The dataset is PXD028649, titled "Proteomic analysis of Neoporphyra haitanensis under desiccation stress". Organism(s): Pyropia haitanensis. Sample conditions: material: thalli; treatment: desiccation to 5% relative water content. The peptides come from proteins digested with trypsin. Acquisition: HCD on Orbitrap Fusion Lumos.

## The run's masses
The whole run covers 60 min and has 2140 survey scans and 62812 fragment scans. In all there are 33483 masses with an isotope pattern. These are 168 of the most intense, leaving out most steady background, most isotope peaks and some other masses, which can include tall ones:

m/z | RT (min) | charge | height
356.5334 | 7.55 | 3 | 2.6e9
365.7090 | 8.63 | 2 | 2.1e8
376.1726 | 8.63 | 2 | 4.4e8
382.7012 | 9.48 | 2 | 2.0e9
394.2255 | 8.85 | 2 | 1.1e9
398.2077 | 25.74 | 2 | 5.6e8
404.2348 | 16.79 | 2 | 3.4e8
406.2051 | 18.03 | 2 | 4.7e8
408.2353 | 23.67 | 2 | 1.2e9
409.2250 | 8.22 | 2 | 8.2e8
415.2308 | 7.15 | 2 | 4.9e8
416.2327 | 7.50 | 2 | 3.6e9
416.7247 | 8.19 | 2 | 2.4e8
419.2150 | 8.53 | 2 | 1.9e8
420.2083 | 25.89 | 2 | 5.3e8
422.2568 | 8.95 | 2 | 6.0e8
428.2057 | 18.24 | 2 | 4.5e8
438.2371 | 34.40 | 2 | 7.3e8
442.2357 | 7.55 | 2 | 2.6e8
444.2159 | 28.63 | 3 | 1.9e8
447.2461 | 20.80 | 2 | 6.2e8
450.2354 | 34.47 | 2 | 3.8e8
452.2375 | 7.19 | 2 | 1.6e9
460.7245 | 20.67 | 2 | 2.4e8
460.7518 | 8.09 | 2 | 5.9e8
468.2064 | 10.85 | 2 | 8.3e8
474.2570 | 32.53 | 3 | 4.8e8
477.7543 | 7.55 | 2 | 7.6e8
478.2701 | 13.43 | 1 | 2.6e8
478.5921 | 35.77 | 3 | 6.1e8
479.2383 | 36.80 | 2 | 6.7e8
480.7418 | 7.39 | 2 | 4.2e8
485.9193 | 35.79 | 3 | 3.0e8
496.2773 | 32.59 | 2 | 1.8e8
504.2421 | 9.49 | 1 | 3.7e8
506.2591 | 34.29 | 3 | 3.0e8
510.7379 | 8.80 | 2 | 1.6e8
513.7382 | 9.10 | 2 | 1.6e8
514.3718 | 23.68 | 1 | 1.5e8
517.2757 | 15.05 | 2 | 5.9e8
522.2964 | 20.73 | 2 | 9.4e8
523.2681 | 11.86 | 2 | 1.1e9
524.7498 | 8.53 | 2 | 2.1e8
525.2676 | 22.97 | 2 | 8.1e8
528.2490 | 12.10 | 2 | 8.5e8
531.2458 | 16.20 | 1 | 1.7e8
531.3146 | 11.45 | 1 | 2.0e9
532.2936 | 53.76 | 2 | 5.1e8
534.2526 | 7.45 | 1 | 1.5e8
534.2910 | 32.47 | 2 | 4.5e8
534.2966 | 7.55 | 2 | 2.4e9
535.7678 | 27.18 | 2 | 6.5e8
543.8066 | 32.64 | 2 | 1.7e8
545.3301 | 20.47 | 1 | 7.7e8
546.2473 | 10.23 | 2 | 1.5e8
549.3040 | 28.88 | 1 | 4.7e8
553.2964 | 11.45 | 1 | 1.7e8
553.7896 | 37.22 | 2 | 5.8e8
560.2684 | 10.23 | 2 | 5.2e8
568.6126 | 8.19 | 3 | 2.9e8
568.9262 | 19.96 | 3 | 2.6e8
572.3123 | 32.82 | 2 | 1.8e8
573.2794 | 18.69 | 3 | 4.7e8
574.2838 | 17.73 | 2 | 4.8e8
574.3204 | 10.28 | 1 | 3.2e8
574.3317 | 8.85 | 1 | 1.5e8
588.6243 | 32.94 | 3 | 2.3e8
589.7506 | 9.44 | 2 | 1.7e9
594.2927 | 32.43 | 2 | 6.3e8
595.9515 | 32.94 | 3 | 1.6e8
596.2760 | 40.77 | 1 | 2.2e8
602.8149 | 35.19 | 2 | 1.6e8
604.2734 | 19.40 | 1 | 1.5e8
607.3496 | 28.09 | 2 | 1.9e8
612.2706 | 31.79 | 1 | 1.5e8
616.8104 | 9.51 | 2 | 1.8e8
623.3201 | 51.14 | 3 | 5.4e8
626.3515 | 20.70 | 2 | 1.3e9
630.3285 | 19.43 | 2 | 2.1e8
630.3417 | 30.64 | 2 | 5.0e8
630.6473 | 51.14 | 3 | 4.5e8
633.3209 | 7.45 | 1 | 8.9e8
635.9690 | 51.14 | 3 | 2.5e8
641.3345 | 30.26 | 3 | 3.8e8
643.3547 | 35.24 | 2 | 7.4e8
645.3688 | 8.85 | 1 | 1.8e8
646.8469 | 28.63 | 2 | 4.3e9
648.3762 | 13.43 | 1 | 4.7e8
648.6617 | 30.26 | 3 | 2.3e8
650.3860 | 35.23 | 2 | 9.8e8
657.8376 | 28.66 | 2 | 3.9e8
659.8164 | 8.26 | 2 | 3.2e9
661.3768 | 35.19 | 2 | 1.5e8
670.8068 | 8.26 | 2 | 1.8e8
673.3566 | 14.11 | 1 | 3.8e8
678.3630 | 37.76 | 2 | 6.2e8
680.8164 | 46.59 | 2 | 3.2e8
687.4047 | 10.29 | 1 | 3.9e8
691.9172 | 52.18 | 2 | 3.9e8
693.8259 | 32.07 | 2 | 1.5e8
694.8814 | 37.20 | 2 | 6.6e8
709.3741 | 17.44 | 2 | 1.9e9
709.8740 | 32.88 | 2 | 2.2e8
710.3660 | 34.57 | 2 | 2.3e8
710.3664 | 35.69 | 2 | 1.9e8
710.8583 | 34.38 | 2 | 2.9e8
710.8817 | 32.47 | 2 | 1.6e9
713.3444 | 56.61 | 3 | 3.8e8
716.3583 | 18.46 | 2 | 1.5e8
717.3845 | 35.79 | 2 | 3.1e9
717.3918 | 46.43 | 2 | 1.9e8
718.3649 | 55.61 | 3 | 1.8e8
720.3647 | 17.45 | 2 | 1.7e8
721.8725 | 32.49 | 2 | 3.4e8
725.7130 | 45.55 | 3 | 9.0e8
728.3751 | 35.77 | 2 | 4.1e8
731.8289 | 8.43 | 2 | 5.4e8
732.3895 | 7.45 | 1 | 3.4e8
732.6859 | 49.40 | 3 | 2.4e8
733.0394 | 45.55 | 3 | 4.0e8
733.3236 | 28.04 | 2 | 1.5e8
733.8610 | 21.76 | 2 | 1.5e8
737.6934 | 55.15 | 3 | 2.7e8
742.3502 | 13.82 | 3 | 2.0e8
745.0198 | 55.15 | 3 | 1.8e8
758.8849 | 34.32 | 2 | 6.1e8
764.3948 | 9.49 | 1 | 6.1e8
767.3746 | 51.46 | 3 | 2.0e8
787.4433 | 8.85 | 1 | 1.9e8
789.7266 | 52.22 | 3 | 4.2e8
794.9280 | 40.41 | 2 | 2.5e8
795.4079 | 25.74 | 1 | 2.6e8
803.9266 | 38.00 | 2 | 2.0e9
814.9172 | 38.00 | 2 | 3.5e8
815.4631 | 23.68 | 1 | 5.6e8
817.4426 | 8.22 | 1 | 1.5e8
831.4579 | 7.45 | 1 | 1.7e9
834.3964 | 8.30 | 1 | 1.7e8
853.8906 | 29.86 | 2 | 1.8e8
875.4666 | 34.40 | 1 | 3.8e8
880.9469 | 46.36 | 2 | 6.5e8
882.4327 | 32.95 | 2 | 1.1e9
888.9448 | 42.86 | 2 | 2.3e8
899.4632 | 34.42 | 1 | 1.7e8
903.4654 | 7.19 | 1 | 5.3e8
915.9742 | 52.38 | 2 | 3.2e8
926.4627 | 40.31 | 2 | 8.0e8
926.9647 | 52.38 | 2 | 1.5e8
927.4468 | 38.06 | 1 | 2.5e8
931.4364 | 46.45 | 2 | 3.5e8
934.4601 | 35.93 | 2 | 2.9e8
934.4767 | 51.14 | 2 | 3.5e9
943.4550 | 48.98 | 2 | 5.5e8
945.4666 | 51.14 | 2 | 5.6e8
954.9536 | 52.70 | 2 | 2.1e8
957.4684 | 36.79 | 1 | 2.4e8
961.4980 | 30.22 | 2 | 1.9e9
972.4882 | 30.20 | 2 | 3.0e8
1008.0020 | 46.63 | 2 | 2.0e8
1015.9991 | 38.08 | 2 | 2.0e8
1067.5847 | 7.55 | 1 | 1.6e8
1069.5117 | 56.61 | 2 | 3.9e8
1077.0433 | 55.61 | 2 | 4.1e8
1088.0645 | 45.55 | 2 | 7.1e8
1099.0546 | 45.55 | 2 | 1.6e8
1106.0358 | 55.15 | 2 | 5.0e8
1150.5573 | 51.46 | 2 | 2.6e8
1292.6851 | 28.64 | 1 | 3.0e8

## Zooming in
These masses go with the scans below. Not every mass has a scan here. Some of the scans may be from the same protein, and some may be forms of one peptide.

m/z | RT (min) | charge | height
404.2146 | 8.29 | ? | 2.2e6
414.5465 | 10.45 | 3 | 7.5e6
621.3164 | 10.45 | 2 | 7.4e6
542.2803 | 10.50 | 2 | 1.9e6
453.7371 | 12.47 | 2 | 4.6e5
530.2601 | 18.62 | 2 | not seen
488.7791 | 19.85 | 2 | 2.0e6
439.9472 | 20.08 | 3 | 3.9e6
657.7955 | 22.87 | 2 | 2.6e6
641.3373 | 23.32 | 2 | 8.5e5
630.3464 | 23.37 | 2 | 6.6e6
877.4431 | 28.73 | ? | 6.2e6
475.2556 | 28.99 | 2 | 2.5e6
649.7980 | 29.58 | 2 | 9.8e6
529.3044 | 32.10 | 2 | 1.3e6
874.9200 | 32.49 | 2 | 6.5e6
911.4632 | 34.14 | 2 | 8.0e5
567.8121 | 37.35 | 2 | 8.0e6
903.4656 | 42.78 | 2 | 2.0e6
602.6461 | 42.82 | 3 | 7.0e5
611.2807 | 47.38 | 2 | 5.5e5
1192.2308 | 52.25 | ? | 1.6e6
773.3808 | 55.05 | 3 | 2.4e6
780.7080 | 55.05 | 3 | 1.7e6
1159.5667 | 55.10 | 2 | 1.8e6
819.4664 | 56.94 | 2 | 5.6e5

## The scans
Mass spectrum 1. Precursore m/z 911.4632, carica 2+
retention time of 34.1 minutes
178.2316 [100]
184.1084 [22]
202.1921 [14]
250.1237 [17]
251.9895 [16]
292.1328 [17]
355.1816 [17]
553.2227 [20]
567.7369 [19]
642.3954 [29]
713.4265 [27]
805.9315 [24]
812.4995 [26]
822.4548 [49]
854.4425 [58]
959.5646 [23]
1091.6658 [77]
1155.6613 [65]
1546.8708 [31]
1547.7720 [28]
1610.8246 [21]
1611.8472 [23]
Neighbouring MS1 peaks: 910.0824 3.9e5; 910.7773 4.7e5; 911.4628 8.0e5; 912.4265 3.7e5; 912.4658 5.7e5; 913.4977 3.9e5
Peptide: NPPDGGEPVM[Oxidation]VAPLVSAR
Probability: 90%
Labelled peaks: a2 at 184.11; b3-NH3 at 292.13; internal-PPDGGE at 553.22; y6 at 642.40; y7 at 713.43; y8 at 812.50; y17²⁺ at 854.44; y11-CH4SO at 1091.67; y11 at 1155.66; y16 at 1610.82

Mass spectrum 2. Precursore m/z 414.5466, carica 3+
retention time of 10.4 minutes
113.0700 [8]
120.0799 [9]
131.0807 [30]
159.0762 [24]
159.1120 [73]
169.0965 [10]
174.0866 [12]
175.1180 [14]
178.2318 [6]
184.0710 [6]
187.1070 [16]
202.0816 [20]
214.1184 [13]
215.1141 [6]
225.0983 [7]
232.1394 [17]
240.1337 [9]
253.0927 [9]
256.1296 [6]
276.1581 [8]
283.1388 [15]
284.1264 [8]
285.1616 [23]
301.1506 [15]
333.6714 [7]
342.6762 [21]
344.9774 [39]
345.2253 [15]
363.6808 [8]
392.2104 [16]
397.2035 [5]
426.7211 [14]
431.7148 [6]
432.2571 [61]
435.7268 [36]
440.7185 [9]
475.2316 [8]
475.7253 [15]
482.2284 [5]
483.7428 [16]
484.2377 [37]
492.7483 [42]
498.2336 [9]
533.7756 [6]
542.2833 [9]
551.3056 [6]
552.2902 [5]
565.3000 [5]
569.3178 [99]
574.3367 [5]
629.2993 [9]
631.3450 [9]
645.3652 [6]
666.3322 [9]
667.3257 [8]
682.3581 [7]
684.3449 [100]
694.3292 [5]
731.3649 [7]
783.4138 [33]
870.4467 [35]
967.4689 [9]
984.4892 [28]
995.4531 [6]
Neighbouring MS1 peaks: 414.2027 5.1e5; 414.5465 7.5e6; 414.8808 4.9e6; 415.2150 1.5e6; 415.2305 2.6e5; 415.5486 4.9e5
Peptide: ASVNSVDHSIGR
Probability: 99%
Labelled peaks: a2 at 131.08; b2 at 159.08; internal-SV-CO at 159.11; internal-SV-H2O at 169.10; internal-NS-CO at 174.09; y1 at 175.12; internal-NS-H2O at 184.07; internal-SV at 187.11; internal-NS at 202.08; internal-VN at 214.12; y2-NH3 at 215.11; internal-HS at 225.10; y2 at 232.14; b3-H2O at 240.13; internal-DH at 253.09; y5-H2O²⁺ at 276.16; internal-SVN-H2O at 283.14; y5²⁺ at 285.16; internal-SVN at 301.15; y6-H2O²⁺ at 333.67; y6²⁺ at 342.68; y3 at 345.23; y7²⁺ at 392.21; y8-H2O²⁺ at 426.72; y4 at 432.26; y8²⁺ at 435.73; y9-H2O²⁺ at 483.74; y9-NH3²⁺ at 484.24; y9²⁺ at 492.75; y10²⁺ at 542.28; y5-H2O at 551.31; y5-NH3 at 552.29; y5 at 569.32; y6-H2O at 666.33; y6 at 684.34; y7 at 783.41; y8 at 870.45; y9-NH3 at 967.47; y9 at 984.49

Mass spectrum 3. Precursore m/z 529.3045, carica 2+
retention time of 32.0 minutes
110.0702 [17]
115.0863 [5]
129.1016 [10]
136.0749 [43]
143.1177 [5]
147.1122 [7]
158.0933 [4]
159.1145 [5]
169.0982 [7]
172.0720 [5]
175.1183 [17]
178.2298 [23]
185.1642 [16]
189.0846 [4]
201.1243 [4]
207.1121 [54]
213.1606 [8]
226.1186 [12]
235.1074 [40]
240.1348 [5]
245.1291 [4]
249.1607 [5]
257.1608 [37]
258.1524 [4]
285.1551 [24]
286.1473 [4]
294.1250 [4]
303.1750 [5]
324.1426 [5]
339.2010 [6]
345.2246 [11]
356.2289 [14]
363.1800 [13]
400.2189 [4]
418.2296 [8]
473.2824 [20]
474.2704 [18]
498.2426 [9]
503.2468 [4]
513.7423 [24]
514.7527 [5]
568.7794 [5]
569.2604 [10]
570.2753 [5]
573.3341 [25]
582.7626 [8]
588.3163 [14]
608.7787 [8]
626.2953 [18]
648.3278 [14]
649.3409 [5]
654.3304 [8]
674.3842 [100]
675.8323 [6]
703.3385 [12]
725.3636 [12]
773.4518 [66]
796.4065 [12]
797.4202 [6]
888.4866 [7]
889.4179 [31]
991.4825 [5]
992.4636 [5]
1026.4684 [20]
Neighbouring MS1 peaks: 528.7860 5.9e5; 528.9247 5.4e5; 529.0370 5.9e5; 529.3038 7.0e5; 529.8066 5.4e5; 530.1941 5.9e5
Peptide: GGGLVTVEGLR
Probability: 99%
Labelled peaks: y1-NH3 at 158.09; b3 at 172.07; y1 at 175.12; a4 at 257.16; b4 at 285.16; y3 at 345.22; y4 at 474.27; y5 at 573.33; y6 at 674.38; y7 at 773.45

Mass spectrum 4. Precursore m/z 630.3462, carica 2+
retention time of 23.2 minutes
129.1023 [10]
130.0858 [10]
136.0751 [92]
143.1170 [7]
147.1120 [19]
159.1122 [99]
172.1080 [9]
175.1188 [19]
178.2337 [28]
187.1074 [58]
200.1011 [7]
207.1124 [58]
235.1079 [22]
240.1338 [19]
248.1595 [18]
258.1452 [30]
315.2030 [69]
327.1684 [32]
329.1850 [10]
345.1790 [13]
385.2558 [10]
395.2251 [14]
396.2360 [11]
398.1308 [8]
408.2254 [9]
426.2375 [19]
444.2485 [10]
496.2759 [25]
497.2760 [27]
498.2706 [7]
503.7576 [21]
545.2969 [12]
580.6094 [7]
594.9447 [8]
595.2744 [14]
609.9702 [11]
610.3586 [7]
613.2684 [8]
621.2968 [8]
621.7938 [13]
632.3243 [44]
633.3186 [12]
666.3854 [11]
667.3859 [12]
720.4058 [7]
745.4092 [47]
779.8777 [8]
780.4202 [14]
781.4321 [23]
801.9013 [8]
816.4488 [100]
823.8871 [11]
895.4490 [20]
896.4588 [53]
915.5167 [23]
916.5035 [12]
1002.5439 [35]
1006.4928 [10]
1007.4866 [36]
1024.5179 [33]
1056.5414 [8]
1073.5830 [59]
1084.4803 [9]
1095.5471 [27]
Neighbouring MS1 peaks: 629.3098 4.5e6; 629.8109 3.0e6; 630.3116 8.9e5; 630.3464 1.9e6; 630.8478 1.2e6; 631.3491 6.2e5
Peptide: SVASVALSTEPAK
Probability: 99%
Labelled peaks: y1-H2O at 129.10; y1-NH3 at 130.09; y1 at 147.11; a2 at 159.11; b2 at 187.11; b3-H2O at 240.13; b3 at 258.15; y3 at 315.20; b4-H2O at 327.17; internal-ASVA at 329.19; b4 at 345.18; b5-H2O at 426.24; b5 at 444.25; b6-H2O at 497.28; y5 at 545.30; b7-H2O at 610.36; y6 at 632.32; y7 at 745.41; b9 at 816.45; y9 at 915.52; y10 at 1002.54; b11-H2O at 1024.52; y11 at 1073.58
Likely also present: YAQDNGLTFTK (2+), giving b2 at 235.11; y2 at 248.16; y4 at 496.28; y6 at 666.39; y7 at 780.42; y8 at 895.45

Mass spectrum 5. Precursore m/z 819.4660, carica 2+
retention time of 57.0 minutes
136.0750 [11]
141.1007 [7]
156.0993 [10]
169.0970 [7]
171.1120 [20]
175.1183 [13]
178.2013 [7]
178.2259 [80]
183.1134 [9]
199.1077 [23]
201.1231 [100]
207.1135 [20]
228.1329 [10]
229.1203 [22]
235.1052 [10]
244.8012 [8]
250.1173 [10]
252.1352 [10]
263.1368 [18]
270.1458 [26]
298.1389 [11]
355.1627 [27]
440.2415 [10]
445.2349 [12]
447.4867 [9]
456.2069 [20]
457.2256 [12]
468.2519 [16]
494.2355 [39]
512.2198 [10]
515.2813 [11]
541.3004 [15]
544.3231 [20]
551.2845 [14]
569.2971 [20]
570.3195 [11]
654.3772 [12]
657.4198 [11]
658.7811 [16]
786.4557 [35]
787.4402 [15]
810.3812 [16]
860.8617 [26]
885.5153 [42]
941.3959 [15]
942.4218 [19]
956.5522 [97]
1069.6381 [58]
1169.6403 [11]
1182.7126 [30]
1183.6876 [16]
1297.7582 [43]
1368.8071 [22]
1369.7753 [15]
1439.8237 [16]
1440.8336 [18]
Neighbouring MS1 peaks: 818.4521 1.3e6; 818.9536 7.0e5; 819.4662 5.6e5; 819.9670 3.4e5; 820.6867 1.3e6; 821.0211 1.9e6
Peptide: TPAADLLAVELVGGGVR
Probability: 99%
Labelled peaks: internal-PA-CO at 141.10; internal-PA at 169.10; a2 at 171.11; y1 at 175.12; b2 at 199.11; internal-DL-CO at 201.12; internal-DL at 229.12; b3-H2O at 252.14; b3 at 270.15; internal-PAAD at 355.16; b5 at 456.21; a6 at 541.30; y6 at 544.32; b6-H2O at 551.28; b6 at 569.30; y8 at 786.46; y9 at 885.52; y10 at 956.55; y11 at 1069.64; y12 at 1182.71; y13 at 1297.76; y14 at 1368.81; y15 at 1439.82; y15 13C at 1440.83

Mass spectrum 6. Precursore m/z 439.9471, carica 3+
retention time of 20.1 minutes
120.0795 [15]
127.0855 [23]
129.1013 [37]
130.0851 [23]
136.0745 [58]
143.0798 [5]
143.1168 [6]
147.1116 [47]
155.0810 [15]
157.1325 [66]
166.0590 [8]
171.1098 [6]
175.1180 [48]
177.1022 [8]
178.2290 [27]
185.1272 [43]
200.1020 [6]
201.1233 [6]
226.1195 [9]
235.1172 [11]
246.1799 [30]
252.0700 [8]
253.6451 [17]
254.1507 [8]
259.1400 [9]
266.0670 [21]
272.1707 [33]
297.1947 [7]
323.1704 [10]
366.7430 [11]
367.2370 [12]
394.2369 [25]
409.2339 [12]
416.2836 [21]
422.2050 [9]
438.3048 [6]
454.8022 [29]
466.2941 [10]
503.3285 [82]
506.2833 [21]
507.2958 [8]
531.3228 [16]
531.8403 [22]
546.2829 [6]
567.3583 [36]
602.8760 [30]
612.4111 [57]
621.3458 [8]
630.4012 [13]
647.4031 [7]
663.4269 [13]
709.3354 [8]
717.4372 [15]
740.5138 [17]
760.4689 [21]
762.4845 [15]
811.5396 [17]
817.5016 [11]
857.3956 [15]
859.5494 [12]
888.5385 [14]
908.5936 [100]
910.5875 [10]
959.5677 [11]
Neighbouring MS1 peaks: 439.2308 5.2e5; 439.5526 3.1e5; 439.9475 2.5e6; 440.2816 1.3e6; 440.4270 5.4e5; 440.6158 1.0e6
Peptide: LAAGPPAKPVGLVK
Probability: 99%
Labelled peaks: internal-GP-CO at 127.09; y1-H2O at 129.10; y1-NH3 at 130.09; y1 at 147.11; internal-GP at 155.08; a2 at 157.13; b2 at 185.13; internal-AAG at 200.10; internal-AGP at 226.12; y2 at 246.18; internal-PVG at 254.15; internal-PAK at 297.19; internal-AGPP at 323.17; internal-PVGL at 367.24; y4 at 416.28; y9²⁺ at 454.80; y10²⁺ at 503.33; b6 at 507.30; y11²⁺ at 531.84; y12²⁺ at 567.36; y13²⁺ at 602.88; y6 at 612.41; y7 at 740.51; y8 at 811.54; y9 at 908.59; b11 at 959.57

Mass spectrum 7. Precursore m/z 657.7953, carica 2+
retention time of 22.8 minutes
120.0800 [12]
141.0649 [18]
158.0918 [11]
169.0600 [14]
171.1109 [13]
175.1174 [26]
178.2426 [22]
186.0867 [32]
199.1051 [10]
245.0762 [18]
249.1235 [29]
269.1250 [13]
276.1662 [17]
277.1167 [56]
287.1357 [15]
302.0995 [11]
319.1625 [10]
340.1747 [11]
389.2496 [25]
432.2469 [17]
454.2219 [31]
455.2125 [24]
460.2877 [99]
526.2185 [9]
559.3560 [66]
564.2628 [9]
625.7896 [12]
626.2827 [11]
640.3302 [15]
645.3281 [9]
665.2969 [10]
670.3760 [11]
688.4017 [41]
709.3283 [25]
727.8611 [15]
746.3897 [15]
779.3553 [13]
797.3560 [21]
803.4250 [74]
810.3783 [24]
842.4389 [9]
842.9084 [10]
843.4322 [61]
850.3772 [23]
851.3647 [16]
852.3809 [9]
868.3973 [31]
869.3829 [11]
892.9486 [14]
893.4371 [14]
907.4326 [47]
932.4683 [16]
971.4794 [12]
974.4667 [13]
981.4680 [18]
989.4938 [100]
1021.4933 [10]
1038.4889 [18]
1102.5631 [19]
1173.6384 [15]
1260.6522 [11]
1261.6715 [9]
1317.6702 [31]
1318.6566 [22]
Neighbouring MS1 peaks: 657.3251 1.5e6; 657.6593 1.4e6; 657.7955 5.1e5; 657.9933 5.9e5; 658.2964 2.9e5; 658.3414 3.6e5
Peptide: FEMPTGGTATM[Oxidation]R
Probability: 90%
Labelled peaks: immonium F at 120.08; y1-NH3 at 158.09; y1 at 175.12; a2 at 249.12; b2 at 277.12; y9²⁺ at 454.22; y7-CH4SO at 645.33; y7 at 709.33; y8 at 810.38; y9-CH4SO at 843.43; y9 at 907.43; y10-CH4SO at 974.47; y10 at 1038.49

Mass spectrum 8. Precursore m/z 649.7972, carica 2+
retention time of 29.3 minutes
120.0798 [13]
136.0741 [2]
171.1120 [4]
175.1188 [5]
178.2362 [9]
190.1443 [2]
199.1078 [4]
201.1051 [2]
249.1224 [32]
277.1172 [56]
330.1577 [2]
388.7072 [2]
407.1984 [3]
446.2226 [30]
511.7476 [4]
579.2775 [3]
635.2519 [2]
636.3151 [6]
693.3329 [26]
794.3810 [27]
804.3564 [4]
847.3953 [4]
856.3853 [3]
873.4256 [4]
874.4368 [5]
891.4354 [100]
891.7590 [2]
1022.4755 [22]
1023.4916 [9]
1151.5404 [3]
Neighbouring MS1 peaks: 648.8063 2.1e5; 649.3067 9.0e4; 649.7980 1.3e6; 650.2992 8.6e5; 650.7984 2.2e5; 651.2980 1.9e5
Relative to scan 7, the neutral mass is about 16.00 Da lighter. Shared peaks include that scan's b2 and y1. Moved by the same mass, divided by the ion's charge: that scan's y7 to 693.33, y8 to 794.38, y9 to 891.44, y9²⁺ to 446.22, y10 to 1022.48.
Peptide: FEMPTGGTATMR
Probability: 99%
Labelled peaks: immonium F at 120.08; internal-PT-CO at 171.11; y1 at 175.12; internal-PT at 199.11; a2 at 249.12; b2 at 277.12; y9²⁺ at 446.22; y10²⁺ at 511.75; y6 at 636.32; y7 at 693.33; y8 at 794.38; y9-H2O at 873.43; y9 at 891.44; y10 at 1022.48

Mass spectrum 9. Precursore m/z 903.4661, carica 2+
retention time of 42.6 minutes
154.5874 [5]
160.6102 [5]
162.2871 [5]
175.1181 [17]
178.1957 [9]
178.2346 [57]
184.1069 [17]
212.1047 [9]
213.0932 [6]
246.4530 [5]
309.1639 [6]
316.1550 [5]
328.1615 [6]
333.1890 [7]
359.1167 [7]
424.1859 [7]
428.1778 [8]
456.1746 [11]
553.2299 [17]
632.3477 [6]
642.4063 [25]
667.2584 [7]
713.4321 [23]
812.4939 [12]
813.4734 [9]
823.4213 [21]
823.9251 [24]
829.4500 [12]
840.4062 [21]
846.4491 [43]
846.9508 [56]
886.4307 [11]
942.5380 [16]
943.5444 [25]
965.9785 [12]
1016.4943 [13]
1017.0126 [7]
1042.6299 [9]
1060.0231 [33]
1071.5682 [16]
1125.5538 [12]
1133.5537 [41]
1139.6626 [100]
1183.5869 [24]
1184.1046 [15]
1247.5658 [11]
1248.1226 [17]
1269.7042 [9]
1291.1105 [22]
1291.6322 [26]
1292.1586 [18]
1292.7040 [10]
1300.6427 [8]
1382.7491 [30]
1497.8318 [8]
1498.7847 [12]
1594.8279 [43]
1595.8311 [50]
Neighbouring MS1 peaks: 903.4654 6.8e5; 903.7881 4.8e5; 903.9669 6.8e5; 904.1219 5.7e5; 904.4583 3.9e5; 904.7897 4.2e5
Against scan 1, this peptide measures about 15.99 Da lighter. Shared peaks include that scan's y7 and y8. Shifted by that mass, divided by the ion's charge: scan 1's y11 to 1139.66, y16 to 1594.83, y17²⁺ to 846.45.
Peptide: NPPDGGEPVMVAPLVSAR
Probability: 99%
Labelled peaks: y1 at 175.12; a2 at 184.11; b2 at 212.10; y3 at 333.19; b4 at 424.19; internal-PDGGE at 456.17; internal-PPDGGE at 553.23; b7 at 667.26; y7 at 713.43; y8 at 812.49; y17²⁺ at 846.45; y17²⁺ 13C at 846.95; y9 at 943.54; y11 at 1139.66; y14 at 1382.75; y16 at 1594.83; y16 13C at 1595.83

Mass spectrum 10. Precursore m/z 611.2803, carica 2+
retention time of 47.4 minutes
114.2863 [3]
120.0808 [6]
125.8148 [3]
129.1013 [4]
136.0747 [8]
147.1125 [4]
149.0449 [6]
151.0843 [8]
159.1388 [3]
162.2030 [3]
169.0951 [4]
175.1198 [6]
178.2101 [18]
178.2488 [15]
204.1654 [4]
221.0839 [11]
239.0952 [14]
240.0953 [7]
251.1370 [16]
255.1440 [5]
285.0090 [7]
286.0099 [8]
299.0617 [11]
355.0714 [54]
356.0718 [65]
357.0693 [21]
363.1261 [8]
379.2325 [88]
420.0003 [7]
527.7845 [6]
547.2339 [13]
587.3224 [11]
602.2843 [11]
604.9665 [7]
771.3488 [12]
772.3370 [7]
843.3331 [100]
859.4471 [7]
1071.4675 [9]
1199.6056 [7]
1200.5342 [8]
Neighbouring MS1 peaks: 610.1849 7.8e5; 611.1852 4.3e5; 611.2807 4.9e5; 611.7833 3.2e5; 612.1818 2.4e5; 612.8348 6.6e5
Peptide: not identified

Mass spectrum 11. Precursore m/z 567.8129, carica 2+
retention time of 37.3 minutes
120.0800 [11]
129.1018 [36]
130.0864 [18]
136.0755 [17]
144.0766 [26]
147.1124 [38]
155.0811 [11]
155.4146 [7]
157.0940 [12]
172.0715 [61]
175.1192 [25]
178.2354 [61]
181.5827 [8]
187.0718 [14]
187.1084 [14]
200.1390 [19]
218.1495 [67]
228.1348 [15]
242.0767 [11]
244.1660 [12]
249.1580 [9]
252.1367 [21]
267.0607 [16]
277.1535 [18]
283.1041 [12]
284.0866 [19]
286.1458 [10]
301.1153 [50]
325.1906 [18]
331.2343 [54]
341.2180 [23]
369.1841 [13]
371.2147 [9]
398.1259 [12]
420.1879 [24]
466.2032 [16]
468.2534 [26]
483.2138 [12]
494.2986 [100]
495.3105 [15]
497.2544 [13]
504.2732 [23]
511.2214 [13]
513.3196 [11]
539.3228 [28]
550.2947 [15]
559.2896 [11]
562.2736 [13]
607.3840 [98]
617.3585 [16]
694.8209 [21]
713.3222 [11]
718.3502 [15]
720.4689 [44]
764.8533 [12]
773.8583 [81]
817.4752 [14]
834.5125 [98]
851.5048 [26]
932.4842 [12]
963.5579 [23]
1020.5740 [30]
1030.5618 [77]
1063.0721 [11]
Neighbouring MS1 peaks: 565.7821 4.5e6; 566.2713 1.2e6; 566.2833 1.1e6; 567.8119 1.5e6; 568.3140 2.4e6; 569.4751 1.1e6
Peptide: NGENLLYLAK
Probability: 99%
Labelled peaks: y1-H2O at 129.10; y1-NH3 at 130.09; immonium Y at 136.08; a2 at 144.08; y1 at 147.11; b2 at 172.07; internal-GE at 187.07; y2-H2O at 200.14; y2 at 218.15; internal-NL at 228.13; internal-LY-CO at 249.16; internal-LY at 277.15; b3-H2O at 283.10; b3-NH3 at 284.09; b3 at 301.12; y3 at 331.23; internal-NLL at 341.22; b4-NH3 at 398.13; y4 at 494.30; b5-NH3 at 511.22; y5 at 607.38; y6 at 720.47; y7-NH3 at 817.48; y7 at 834.51; y8 at 963.56; y9 at 1020.57

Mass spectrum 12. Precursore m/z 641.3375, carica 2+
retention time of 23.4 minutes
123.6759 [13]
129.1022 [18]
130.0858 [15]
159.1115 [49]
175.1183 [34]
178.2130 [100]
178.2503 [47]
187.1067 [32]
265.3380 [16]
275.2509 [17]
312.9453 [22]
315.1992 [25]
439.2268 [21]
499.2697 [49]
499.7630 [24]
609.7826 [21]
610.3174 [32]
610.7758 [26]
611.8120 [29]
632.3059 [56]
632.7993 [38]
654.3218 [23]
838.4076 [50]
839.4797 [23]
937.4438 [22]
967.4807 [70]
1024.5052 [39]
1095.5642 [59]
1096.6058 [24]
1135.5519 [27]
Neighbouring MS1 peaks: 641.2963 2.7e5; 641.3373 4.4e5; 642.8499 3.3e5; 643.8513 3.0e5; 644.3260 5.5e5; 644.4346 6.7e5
Peptide: not identified

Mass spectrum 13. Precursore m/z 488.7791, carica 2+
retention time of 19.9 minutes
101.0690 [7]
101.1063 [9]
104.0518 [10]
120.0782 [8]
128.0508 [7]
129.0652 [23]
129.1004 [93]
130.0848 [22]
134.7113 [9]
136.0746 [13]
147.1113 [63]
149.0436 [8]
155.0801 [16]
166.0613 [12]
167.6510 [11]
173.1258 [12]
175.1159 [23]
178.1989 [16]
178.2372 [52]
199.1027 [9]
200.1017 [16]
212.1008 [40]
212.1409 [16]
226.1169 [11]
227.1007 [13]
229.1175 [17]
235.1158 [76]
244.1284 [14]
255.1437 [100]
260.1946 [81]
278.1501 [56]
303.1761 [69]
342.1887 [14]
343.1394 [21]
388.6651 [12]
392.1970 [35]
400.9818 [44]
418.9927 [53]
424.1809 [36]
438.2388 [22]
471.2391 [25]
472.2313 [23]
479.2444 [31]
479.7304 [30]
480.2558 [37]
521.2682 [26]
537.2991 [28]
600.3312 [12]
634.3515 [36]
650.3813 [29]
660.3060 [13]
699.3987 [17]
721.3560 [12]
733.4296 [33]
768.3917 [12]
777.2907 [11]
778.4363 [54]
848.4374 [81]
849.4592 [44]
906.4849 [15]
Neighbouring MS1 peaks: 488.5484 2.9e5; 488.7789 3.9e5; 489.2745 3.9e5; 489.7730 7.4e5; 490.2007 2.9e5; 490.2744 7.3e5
Peptide: KDVLGSVMK
Probability: 99%
Labelled peaks: a1 at 101.11; immonium M at 104.05; y1-H2O at 129.10; y1-NH3 at 130.08; y1 at 147.11; b2-H2O at 226.12; b2-NH3 at 227.10; b2 at 244.13; y2 at 278.15; p-NH3²⁺ at 480.26; y5 at 521.27; b6 at 600.33; y6 at 634.35; b7 at 699.40; y7 at 733.43; y8 at 848.44

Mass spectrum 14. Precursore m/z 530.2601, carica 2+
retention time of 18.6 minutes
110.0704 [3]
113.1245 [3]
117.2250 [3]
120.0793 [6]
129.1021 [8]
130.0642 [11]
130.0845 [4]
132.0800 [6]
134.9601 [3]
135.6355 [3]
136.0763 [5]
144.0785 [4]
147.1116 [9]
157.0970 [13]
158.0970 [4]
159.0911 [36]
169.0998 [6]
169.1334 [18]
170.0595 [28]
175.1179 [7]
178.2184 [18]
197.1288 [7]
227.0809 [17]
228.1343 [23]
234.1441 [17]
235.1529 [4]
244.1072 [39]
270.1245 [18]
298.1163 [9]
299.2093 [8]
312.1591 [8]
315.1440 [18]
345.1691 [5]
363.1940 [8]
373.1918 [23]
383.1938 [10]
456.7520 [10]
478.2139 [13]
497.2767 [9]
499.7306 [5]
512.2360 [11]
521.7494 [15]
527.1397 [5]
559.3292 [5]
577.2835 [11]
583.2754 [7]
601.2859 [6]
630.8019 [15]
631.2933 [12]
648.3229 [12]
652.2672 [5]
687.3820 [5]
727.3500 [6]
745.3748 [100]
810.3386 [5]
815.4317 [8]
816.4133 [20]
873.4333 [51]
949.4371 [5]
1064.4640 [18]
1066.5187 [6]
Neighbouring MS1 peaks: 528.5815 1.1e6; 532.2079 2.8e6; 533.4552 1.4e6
Peptide: WGAPAVDESK
Probability: 99%
Labelled peaks: y1-H2O at 129.10; y1-NH3 at 130.08; y1 at 147.11; immonium W at 159.09; y2 at 234.14; b2 at 244.11; b3 at 315.14; y3 at 363.19; y7²⁺ at 373.19; internal-PAVD at 383.19; y4 at 478.21; internal-PAVDE at 512.24; p-NH3²⁺ at 521.75; y5 at 577.28; y6-NH3 at 631.29; y6 at 648.32; y7-H2O at 727.35; y7 at 745.37; y8 at 816.41; y9 at 873.43

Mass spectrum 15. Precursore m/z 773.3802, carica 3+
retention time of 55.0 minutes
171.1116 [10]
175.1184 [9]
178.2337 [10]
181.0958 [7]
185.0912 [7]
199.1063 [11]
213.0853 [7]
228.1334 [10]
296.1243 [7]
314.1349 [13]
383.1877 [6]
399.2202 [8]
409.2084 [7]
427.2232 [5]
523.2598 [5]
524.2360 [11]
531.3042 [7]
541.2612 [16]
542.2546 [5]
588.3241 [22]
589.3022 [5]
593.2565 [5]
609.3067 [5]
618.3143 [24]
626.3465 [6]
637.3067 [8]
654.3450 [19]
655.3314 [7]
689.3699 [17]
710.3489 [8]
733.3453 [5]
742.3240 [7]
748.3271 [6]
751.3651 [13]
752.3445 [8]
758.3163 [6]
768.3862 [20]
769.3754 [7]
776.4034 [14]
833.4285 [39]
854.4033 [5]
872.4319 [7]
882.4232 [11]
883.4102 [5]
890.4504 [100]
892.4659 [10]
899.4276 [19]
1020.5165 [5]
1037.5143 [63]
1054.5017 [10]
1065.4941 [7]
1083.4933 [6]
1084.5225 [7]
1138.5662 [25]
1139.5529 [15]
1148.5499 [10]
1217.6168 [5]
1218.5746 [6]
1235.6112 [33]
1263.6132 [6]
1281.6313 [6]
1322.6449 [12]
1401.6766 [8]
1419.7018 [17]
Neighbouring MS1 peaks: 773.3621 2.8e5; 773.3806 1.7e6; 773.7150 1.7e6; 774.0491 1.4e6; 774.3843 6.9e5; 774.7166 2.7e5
Peptide: PDTINLNMPSPTFGGSTGGWLR
Probability: 99%
Labelled peaks: internal-PT-CO at 171.11; y1 at 175.12; internal-PT-H2O at 181.10; a2 at 185.09; internal-PT at 199.11; b2 at 213.09; internal-IN at 228.13; b3-H2O at 296.12; b3 at 314.13; a4 at 399.22; b4-H2O at 409.21; b4 at 427.22; b5-NH3 at 524.24; y4 at 531.30; b5 at 541.26; y5 at 588.32; y12-H2O²⁺ at 609.31; y12²⁺ at 618.31; a6 at 626.35; b6 at 654.35; y6 at 689.37; y14²⁺ at 710.35; b7-NH3 at 751.37; b7 at 768.39; y7 at 776.40; y8 at 833.43; y9-H2O at 872.43; y9 at 890.45; b8 at 899.43; y10 at 1037.51; b10-H2O at 1065.49; y11 at 1138.57; y12-H2O at 1217.62; y12-NH3 at 1218.57; y12 at 1235.61; b12-H2O at 1263.61; b12 at 1281.63; y13 at 1322.64; y14-H2O at 1401.68; y14 at 1419.70

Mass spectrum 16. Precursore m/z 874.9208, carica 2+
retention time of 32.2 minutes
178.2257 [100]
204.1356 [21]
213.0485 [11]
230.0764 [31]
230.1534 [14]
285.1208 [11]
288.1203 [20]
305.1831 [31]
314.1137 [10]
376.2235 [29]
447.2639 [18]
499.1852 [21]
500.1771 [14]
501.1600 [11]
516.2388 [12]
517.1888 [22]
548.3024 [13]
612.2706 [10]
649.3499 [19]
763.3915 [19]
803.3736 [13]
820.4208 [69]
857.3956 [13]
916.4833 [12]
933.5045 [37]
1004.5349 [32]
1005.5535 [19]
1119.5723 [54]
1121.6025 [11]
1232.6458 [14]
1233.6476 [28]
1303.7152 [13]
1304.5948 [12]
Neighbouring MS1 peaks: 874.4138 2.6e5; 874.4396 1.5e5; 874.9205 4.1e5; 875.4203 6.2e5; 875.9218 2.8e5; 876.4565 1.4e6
Peptide: DNTDALDALGNTTAATGK
Probability: 99%
Labelled peaks: y2 at 204.14; b2-NH3 at 213.05; b2 at 230.08; internal-TDA at 288.12; y3 at 305.18; y4 at 376.22; y5 at 447.26; b5-H2O at 499.19; b5 at 517.19; y6 at 548.30; b6-H2O at 612.27; y7 at 649.35; y8 at 763.39; y9-NH3 at 803.37; y9 at 820.42; y10-NH3 at 916.48; y10 at 933.50; y11 at 1004.53; y12 at 1119.57; y13 at 1232.65

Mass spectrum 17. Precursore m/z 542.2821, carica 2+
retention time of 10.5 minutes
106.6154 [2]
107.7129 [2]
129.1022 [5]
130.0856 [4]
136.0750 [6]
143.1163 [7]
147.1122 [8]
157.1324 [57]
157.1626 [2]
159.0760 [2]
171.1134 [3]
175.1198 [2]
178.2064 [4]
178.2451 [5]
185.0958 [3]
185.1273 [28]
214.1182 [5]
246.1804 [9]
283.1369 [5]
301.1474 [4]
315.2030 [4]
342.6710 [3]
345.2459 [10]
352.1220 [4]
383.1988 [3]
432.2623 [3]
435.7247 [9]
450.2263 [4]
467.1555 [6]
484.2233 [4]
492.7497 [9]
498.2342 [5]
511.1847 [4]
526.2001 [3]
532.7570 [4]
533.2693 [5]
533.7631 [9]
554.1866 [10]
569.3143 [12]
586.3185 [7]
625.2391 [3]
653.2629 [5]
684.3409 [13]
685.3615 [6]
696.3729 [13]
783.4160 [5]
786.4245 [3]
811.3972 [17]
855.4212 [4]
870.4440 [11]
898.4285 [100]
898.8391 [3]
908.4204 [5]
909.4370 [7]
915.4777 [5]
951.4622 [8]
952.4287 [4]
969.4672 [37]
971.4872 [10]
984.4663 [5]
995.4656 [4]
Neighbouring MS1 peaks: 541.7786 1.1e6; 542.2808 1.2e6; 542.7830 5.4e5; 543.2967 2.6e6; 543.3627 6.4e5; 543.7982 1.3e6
Against scan 2, the neutral mass is about 158.07 Da lighter. Shared peaks include that scan's y4, y5, y6, y6²⁺, y7, y8, y8²⁺ and y9²⁺.
Peptide: VNSVDHSIGR
Probability: 99%
Labelled peaks: y1 at 175.12; b2 at 214.12; b3-H2O at 283.14; b3 at 301.15; y6²⁺ at 342.67; b4-NH3 at 383.20; y4 at 432.26; y8²⁺ at 435.72; y9²⁺ at 492.75; p-H2O²⁺ at 533.27; p-NH3²⁺ at 533.76; y5 at 569.31; y6 at 684.34; y7 at 783.42; y8 at 870.44; b9 at 909.44; y9 at 984.47

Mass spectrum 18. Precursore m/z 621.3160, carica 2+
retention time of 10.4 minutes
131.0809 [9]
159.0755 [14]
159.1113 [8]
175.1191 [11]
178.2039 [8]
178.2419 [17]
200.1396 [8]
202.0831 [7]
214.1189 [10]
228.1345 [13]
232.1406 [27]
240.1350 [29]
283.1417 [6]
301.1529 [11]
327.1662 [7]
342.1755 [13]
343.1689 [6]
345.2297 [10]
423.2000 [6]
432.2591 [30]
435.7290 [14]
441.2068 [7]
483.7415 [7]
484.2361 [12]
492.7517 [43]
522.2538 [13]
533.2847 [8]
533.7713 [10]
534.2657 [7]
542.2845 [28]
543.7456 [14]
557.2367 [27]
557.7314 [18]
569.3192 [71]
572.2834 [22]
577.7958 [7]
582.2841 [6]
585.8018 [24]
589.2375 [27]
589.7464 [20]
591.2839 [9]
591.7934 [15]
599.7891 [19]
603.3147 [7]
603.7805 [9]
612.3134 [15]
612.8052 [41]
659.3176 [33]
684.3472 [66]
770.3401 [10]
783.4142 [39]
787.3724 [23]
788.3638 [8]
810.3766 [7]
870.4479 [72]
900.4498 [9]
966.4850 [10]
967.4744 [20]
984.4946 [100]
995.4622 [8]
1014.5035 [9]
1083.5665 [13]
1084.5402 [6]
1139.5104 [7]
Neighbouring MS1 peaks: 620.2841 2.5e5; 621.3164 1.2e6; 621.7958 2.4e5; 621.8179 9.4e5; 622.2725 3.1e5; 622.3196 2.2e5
The same neutral mass as scan 2, at another charge and at about the same time. Recurring here: that scan's y5, y6, y7, y8, y8²⁺, y9, y9²⁺ and y10²⁺.
Peptide: ASVNSVDHSIGR
Probability: 99%
Labelled peaks: a2 at 131.08; b2 at 159.08; y1 at 175.12; internal-NS at 202.08; internal-VN at 214.12; y2 at 232.14; b3-H2O at 240.14; internal-SVN-H2O at 283.14; internal-SVN at 301.15; y3 at 345.23; y4 at 432.26; y8²⁺ at 435.73; b5-H2O at 441.21; y9-H2O²⁺ at 483.74; y9-NH3²⁺ at 484.24; y9²⁺ at 492.75; y10-H2O²⁺ at 533.28; y10-NH3²⁺ at 533.77; b11²⁺ at 534.27; y10²⁺ at 542.28; y5 at 569.32; y11²⁺ at 585.80; p-H2O²⁺ at 612.31; p-NH3²⁺ at 612.81; y6 at 684.35; y7 at 783.41; b8 at 810.38; y8 at 870.45; y9-H2O at 966.49; y9-NH3 at 967.47; y9 at 984.49; y10 at 1083.57

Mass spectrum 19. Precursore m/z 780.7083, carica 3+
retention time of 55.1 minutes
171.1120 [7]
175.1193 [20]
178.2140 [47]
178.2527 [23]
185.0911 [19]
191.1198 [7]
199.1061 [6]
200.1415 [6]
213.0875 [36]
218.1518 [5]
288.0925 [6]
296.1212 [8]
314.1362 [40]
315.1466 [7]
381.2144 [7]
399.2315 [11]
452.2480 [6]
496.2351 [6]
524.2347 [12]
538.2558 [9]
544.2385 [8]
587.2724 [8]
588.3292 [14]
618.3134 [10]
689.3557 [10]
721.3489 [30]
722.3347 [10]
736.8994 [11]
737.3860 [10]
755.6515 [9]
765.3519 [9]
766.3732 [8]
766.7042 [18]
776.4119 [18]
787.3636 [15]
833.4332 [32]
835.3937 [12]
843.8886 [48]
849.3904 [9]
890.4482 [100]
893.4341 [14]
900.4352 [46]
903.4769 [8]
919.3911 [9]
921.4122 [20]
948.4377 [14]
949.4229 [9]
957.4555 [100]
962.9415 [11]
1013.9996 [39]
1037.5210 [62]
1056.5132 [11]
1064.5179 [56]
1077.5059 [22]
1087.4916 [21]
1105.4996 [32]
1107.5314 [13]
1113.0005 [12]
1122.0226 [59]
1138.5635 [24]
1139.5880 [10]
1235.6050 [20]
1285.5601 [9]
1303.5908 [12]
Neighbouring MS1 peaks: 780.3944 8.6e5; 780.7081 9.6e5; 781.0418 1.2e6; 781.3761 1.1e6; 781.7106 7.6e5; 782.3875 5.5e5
Peptide: unassigned

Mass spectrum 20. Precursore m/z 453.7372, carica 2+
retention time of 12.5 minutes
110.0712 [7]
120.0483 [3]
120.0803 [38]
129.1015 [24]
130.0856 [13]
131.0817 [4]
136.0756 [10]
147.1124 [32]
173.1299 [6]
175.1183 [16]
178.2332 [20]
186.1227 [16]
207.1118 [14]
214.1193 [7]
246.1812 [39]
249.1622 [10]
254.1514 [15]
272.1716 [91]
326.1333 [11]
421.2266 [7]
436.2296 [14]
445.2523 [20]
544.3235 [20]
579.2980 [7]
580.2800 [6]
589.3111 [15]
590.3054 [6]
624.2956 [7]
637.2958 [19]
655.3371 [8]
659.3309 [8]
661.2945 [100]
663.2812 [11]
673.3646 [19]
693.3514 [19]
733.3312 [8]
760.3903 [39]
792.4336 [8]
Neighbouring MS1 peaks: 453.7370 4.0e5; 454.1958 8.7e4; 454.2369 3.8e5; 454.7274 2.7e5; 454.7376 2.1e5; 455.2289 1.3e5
Peptide: NVNPVDVK + a sodium ion in place of a proton (+21.982 Da) (site open)
Probability: 90%
Labelled peaks: y1-H2O at 129.10; y1-NH3 at 130.09; y1 at 147.11; a2 at 186.12; b2 at 214.12; y2 at 246.18; b6 at 661.29; y6 at 693.35; y7 at 792.43

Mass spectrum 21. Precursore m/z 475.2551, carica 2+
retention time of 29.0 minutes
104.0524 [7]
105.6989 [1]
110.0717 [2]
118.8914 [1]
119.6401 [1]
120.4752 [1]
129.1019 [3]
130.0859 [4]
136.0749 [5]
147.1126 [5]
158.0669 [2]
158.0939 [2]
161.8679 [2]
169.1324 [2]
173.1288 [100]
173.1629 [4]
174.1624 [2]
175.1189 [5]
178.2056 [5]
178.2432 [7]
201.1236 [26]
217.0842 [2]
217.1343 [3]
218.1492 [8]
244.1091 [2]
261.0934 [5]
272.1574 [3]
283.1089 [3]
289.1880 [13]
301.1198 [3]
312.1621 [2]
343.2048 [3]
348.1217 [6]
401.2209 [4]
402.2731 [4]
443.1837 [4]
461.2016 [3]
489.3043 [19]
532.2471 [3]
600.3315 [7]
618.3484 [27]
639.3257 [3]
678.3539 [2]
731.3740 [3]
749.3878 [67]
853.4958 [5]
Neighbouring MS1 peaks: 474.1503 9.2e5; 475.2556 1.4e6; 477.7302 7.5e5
Peptide: SLMESLAAK
Probability: 99%
Labelled peaks: immonium M at 104.05; y1-H2O at 129.10; y1-NH3 at 130.09; y1 at 147.11; a2 at 173.13; b2 at 201.12; internal-ES at 217.08; y2 at 218.15; internal-ME at 261.09; y3-NH3 at 272.16; y3 at 289.19; internal-MES at 348.12; y4 at 402.27; b4 at 461.20; y5 at 489.30; y6-H2O at 600.33; y6 at 618.35; y7-H2O at 731.37; y7 at 749.39

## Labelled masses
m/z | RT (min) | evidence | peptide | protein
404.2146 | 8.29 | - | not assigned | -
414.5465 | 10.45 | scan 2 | ASVNSVDHSIGR | psaD
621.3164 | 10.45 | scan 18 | ASVNSVDHSIGR | psaD
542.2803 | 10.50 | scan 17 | VNSVDHSIGR | psaD
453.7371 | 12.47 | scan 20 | NVNPVDVK plus a sodium ion in place of a proton (+21.982 Da), site not determined | psaD
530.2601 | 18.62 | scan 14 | WGAPAVDESK | Uncharacterized protein (A0ACC3BYQ8)
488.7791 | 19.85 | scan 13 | KDVLGSVMK | Uncharacterized protein (A0ACC3BNW6)
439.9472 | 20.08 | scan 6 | LAAGPPAKPVGLVK | Uncharacterized protein (A0ACC3C2P7)
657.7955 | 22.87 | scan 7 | FEMPTGGTATM[Oxidation]R | psaD
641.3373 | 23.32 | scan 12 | not assigned | -
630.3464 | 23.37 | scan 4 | SVASVALSTEPAK | Uncharacterized protein (A0ACC3CBV3)
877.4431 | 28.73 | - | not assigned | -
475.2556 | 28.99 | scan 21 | SLMESLAAK | Uncharacterized protein (A0ACC3C2P7)
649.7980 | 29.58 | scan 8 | FEMPTGGTATMR | psaD
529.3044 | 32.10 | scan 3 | GGGLVTVEGLR | Uncharacterized protein (A0ACC3BYQ8)
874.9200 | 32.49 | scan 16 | DNTDALDALGNTTAATGK | Uncharacterized protein (A0ACC3BQM9)
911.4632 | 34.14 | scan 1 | NPPDGGEPVM[Oxidation]VAPLVSAR | Uncharacterized protein (A0ACC3BQM9)
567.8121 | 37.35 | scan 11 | NGENLLYLAK | psaD
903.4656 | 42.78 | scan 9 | NPPDGGEPVMVAPLVSAR | Uncharacterized protein (A0ACC3BQM9)
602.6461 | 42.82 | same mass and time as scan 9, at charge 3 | NPPDGGEPVMVAPLVSAR | Uncharacterized protein (A0ACC3BQM9)
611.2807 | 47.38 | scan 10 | not assigned | -
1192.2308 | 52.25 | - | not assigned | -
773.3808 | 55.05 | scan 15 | PDTINLNMPSPTFGGSTGGWLR | psaD
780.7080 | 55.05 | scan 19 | not assigned | -
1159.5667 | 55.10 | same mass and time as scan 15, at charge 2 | PDTINLNMPSPTFGGSTGGWLR | psaD
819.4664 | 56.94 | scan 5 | TPAADLLAVELVGGGVR | Uncharacterized protein (A0ACC3CDX1)

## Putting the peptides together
- Scans 1, 9 and 16: 2 peptides of Uncharacterized protein (I4F81_002885, A0ACC3BQM9, Pyropia yezoensis). These scans cover residues 667-684 and 988-1005 of its 1074 residues.
- Scans 2, 7, 8, 11, 15, 17, 18 and 20: 6 peptides of Photosystem I reaction center subunit II (psaD, M9PRS0, Pyropia haitanensis). These scans cover residues 2-23, 43-64 and 114-133 of its 141 residues.
- Scans 3 and 14: 2 peptides of Uncharacterized protein (I4F81_005447, A0ACC3BYQ8, Pyropia yezoensis). These scans cover residues 62-71 and 192-202 of its 416 residues.
- Scans 6 and 21: 2 peptides of Uncharacterized protein (I4F81_006970, A0ACC3C2P7, Pyropia yezoensis). These scans cover residues 11-33 of its 145 residues.